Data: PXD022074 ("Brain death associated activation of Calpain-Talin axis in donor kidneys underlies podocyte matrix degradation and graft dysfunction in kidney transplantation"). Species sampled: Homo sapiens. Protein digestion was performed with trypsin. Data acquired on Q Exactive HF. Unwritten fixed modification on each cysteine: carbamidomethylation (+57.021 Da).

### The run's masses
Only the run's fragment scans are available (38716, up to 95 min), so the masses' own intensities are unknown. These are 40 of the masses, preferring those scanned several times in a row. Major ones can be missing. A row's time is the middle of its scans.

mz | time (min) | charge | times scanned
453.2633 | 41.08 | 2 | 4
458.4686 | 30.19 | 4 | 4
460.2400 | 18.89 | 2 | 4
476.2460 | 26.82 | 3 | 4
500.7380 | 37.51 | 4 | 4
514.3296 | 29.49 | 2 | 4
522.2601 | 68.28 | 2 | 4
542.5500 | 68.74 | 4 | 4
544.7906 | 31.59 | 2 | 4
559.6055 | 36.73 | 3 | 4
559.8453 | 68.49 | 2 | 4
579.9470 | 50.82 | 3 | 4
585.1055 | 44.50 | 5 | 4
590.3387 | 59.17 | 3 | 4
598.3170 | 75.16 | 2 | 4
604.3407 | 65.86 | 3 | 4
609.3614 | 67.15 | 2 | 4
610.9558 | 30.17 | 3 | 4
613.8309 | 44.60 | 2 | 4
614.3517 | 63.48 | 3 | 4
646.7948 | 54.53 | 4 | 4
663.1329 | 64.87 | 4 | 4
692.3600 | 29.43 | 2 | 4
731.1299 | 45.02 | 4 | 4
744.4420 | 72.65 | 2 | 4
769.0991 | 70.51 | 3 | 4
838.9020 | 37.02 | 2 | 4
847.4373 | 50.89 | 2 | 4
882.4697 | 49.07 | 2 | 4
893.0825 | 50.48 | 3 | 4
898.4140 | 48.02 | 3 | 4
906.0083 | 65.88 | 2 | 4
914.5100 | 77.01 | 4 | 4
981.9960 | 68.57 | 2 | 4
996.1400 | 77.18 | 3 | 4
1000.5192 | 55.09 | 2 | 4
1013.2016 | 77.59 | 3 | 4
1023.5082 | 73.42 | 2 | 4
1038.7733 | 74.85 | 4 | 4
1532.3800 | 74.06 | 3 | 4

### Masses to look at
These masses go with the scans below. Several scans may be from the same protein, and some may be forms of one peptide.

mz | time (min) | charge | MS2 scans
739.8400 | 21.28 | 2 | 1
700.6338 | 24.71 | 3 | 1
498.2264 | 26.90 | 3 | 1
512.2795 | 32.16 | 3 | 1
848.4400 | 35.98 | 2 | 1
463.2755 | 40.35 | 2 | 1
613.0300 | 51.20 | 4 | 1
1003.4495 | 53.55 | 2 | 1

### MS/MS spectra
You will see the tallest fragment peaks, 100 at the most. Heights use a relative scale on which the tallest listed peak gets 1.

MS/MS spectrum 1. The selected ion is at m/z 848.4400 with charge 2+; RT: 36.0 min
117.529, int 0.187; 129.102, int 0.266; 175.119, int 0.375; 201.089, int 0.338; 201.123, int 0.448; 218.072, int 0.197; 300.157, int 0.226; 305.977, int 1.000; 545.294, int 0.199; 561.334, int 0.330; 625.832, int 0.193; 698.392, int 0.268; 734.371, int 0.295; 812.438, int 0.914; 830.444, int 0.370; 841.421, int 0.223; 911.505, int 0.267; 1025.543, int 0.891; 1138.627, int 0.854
Annotation:
175.119: y1
201.123: a2
300.157: b3
561.334: y5
625.832: y11-17^2+
698.392: y6
734.371: y13^2+
812.438: y7
911.505: y8
1025.543: y9
1138.627: y10
Rank 1: EVAEELNVNHSTVVR 0.99
Source protein: Histone-lysine N-methyltransferase SETMAR (SETMAR, Q53H47)

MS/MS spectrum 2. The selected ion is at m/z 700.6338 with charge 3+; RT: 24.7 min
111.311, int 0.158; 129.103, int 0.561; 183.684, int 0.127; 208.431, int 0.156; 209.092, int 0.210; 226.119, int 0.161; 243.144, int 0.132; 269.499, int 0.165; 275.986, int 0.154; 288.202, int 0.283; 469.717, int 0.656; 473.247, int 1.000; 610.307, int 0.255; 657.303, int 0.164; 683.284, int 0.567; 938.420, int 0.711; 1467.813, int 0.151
Annotation:
226.119: b2-17
243.144: b2
469.717: y8^2+
473.247: y4
610.307: y5
938.420: y8
Rank 1: NKEWSSEDGEPCAHPNSR 0.60; else another sequence or form 0.40
Source protein: Phosphoenolpyruvate carboxykinase, cytosolic [GTP] (PCK1, P35558), if the peptide is right

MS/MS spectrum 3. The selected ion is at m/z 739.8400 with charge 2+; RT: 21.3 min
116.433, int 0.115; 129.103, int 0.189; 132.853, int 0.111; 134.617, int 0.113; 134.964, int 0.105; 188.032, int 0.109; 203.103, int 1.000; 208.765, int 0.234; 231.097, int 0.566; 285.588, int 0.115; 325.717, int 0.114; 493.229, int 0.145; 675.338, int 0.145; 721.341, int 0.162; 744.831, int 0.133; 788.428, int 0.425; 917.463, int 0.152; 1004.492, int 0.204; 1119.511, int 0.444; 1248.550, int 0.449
Annotation:
129.103: y1-18
203.103: a2
231.097: b2
788.428: y6
917.463: y7
1004.492: y8
1119.511: y9
1248.550: y10
Rank 1: TEEDSEEVREQK 0.90
Source protein: Hsp90 co-chaperone Cdc37 (CDC37, Q16543)

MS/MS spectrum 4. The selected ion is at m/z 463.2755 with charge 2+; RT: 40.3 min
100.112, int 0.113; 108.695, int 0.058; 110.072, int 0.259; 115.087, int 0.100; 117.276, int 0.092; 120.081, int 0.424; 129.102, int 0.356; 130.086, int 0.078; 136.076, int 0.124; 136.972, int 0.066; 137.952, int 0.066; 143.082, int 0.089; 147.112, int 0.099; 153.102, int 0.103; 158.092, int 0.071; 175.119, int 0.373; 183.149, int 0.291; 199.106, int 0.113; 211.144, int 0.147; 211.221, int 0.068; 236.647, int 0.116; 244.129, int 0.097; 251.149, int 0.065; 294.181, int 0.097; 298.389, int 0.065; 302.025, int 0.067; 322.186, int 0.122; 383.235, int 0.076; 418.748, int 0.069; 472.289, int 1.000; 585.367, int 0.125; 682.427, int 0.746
Annotation:
115.087: a2
143.082: b2
158.092: y1-17
175.119: y1
183.149: internal PL-28
199.106: internal TP
211.144: internal PL
236.647: y4^2+
244.129: b3
383.235: y7-18^2+
418.748: y8-18^2+
472.289: y4
585.367: y5
682.427: y6
Rank 1: AATPLPSLR 0.99
Source protein: TSC22 domain family protein 4 (TSC22D4, Q9Y3Q8)

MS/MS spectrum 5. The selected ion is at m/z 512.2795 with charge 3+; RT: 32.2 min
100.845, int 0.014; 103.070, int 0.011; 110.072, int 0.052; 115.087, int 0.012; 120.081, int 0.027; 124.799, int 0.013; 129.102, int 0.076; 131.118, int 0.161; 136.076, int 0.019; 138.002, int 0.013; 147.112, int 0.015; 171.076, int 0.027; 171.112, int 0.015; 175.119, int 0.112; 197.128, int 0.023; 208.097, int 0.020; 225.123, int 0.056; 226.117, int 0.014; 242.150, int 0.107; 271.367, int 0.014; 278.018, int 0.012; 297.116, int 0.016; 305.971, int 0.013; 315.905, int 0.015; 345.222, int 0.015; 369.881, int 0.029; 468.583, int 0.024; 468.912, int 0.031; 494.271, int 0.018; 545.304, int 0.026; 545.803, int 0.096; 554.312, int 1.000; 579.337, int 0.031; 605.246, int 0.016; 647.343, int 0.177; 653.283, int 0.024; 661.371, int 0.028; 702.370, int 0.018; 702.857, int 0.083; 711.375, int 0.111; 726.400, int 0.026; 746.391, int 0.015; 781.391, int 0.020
Annotation:
110.072: immonium H
120.081: immonium F
171.112: internal GI
175.119: y1
225.123: b2-17
226.117: internal PQ
242.150: b2
345.222: y3
545.803: y9-17^2+
554.312: y9^2+
579.337: y5
647.343: y11^2+
702.370: y12-18^2+
702.857: y12-17^2+
711.375: y12^2+
726.400: y6
Rank 1: LQADPQRFPHGIR 0.99
Source protein: Alpha-galactosidase A (GLA, P06280)

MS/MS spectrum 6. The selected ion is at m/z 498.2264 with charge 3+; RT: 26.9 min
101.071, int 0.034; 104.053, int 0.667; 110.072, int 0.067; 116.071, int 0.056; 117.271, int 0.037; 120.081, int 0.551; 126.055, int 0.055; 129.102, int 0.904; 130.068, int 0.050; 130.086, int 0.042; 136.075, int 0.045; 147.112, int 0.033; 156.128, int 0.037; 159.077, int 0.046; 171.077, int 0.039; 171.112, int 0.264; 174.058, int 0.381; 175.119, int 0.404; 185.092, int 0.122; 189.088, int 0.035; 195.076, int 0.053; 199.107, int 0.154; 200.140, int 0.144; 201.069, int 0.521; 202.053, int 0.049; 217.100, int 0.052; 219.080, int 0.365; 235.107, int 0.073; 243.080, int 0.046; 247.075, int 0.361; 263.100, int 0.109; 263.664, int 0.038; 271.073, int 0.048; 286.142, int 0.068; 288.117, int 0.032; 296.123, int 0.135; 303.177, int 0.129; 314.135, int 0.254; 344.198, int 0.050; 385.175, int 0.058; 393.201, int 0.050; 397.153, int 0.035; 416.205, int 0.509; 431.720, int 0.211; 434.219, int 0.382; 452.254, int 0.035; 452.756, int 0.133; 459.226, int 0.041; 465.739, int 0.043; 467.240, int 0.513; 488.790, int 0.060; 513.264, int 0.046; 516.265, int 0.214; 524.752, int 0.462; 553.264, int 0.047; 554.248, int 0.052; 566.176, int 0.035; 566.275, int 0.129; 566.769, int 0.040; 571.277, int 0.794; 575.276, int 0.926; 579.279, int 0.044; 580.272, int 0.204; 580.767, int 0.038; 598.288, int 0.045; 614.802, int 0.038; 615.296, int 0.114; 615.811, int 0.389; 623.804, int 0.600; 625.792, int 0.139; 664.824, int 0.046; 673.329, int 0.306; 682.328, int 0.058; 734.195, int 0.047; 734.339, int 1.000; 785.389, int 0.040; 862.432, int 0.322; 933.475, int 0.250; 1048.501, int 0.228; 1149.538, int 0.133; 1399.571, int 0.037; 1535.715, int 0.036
Annotation:
101.071: immonium Q
104.053: immonium M
110.072: immonium H
136.075: immonium Y
171.112: internal PT-28
175.119: y1
199.107: internal PT
200.140: internal AK
219.080: a2
247.075: b2
286.142: y4^2+
288.117: internal TDA
296.123: internal DPT-18
303.177: y2
314.135: internal DPT
385.175: internal PTDA
416.205: y3-18
431.720: y6^2+
434.219: y3
467.240: y7^2+
513.264: internal PTDAK
524.752: y8^2+
553.264: y4-18
554.248: y4-17
566.275: y9-18^2+
566.769: y9-17^2+
571.277: y4
575.276: y9^2+
614.802: y10-18^2+
615.296: y10-17^2+
623.804: y10^2+
734.339: y5
862.432: y6
933.475: y7
1048.501: y8
1149.538: y9
Rank 1: MDPTDAKYHMQR 0.99
Source protein: Hsp90 co-chaperone Cdc37 (CDC37, Q16543)

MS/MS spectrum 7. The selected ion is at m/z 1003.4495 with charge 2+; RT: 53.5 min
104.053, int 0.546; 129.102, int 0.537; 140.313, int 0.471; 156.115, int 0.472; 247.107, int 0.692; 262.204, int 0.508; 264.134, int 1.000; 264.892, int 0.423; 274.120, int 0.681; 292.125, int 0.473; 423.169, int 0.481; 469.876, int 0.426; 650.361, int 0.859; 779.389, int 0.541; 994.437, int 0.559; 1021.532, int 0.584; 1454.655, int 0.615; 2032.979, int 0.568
Annotation:
104.053: immonium M
264.134: a2
274.120: b2-18
292.125: b2
423.169: b3
650.361: y5
994.437: p-18^2+
1021.532: y8
Rank 1: QYMEGFNDELEAFKER 0.90
Source protein: Hsp90 co-chaperone Cdc37 (CDC37, Q16543)

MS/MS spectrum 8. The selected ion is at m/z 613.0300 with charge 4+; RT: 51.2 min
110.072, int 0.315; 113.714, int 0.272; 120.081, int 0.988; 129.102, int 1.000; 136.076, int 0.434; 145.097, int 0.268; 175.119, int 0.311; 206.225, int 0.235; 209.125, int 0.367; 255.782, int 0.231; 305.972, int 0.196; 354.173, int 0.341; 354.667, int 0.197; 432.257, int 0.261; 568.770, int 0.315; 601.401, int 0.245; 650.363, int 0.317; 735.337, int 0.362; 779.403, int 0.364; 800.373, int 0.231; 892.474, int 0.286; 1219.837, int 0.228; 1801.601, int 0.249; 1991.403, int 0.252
Annotation:
120.081: immonium F
136.076: immonium Y
145.097: a2
175.119: y1
432.257: y3
650.363: y5
735.337: b6
779.403: y6
Rank 1: TADRQYMEGFNDELEAFKER 0.90
Source protein: Hsp90 co-chaperone Cdc37 (CDC37, Q16543)

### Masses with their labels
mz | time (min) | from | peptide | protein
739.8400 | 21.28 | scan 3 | TEEDSEEVREQK | CDC37
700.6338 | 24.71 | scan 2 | NKEWSSEDGEPCAHPNSR (uncertain) | PCK1, if the peptide is right
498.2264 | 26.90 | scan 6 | MDPTDAKYHMQR | CDC37
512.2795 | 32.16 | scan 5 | LQADPQRFPHGIR | GLA
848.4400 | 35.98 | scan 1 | EVAEELNVNHSTVVR | SETMAR
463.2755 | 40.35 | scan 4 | AATPLPSLR | TSC22D4
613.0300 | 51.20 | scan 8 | TADRQYMEGFNDELEAFKER | CDC37
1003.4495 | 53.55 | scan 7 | QYMEGFNDELEAFKER | CDC37

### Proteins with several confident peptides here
- Scans 3, 6, 7 and 8: 4 peptides of Hsp90 co-chaperone Cdc37 (CDC37, Q16543). These scans cover residues 136-147, 243-262 and 324-335 of its 378 residues.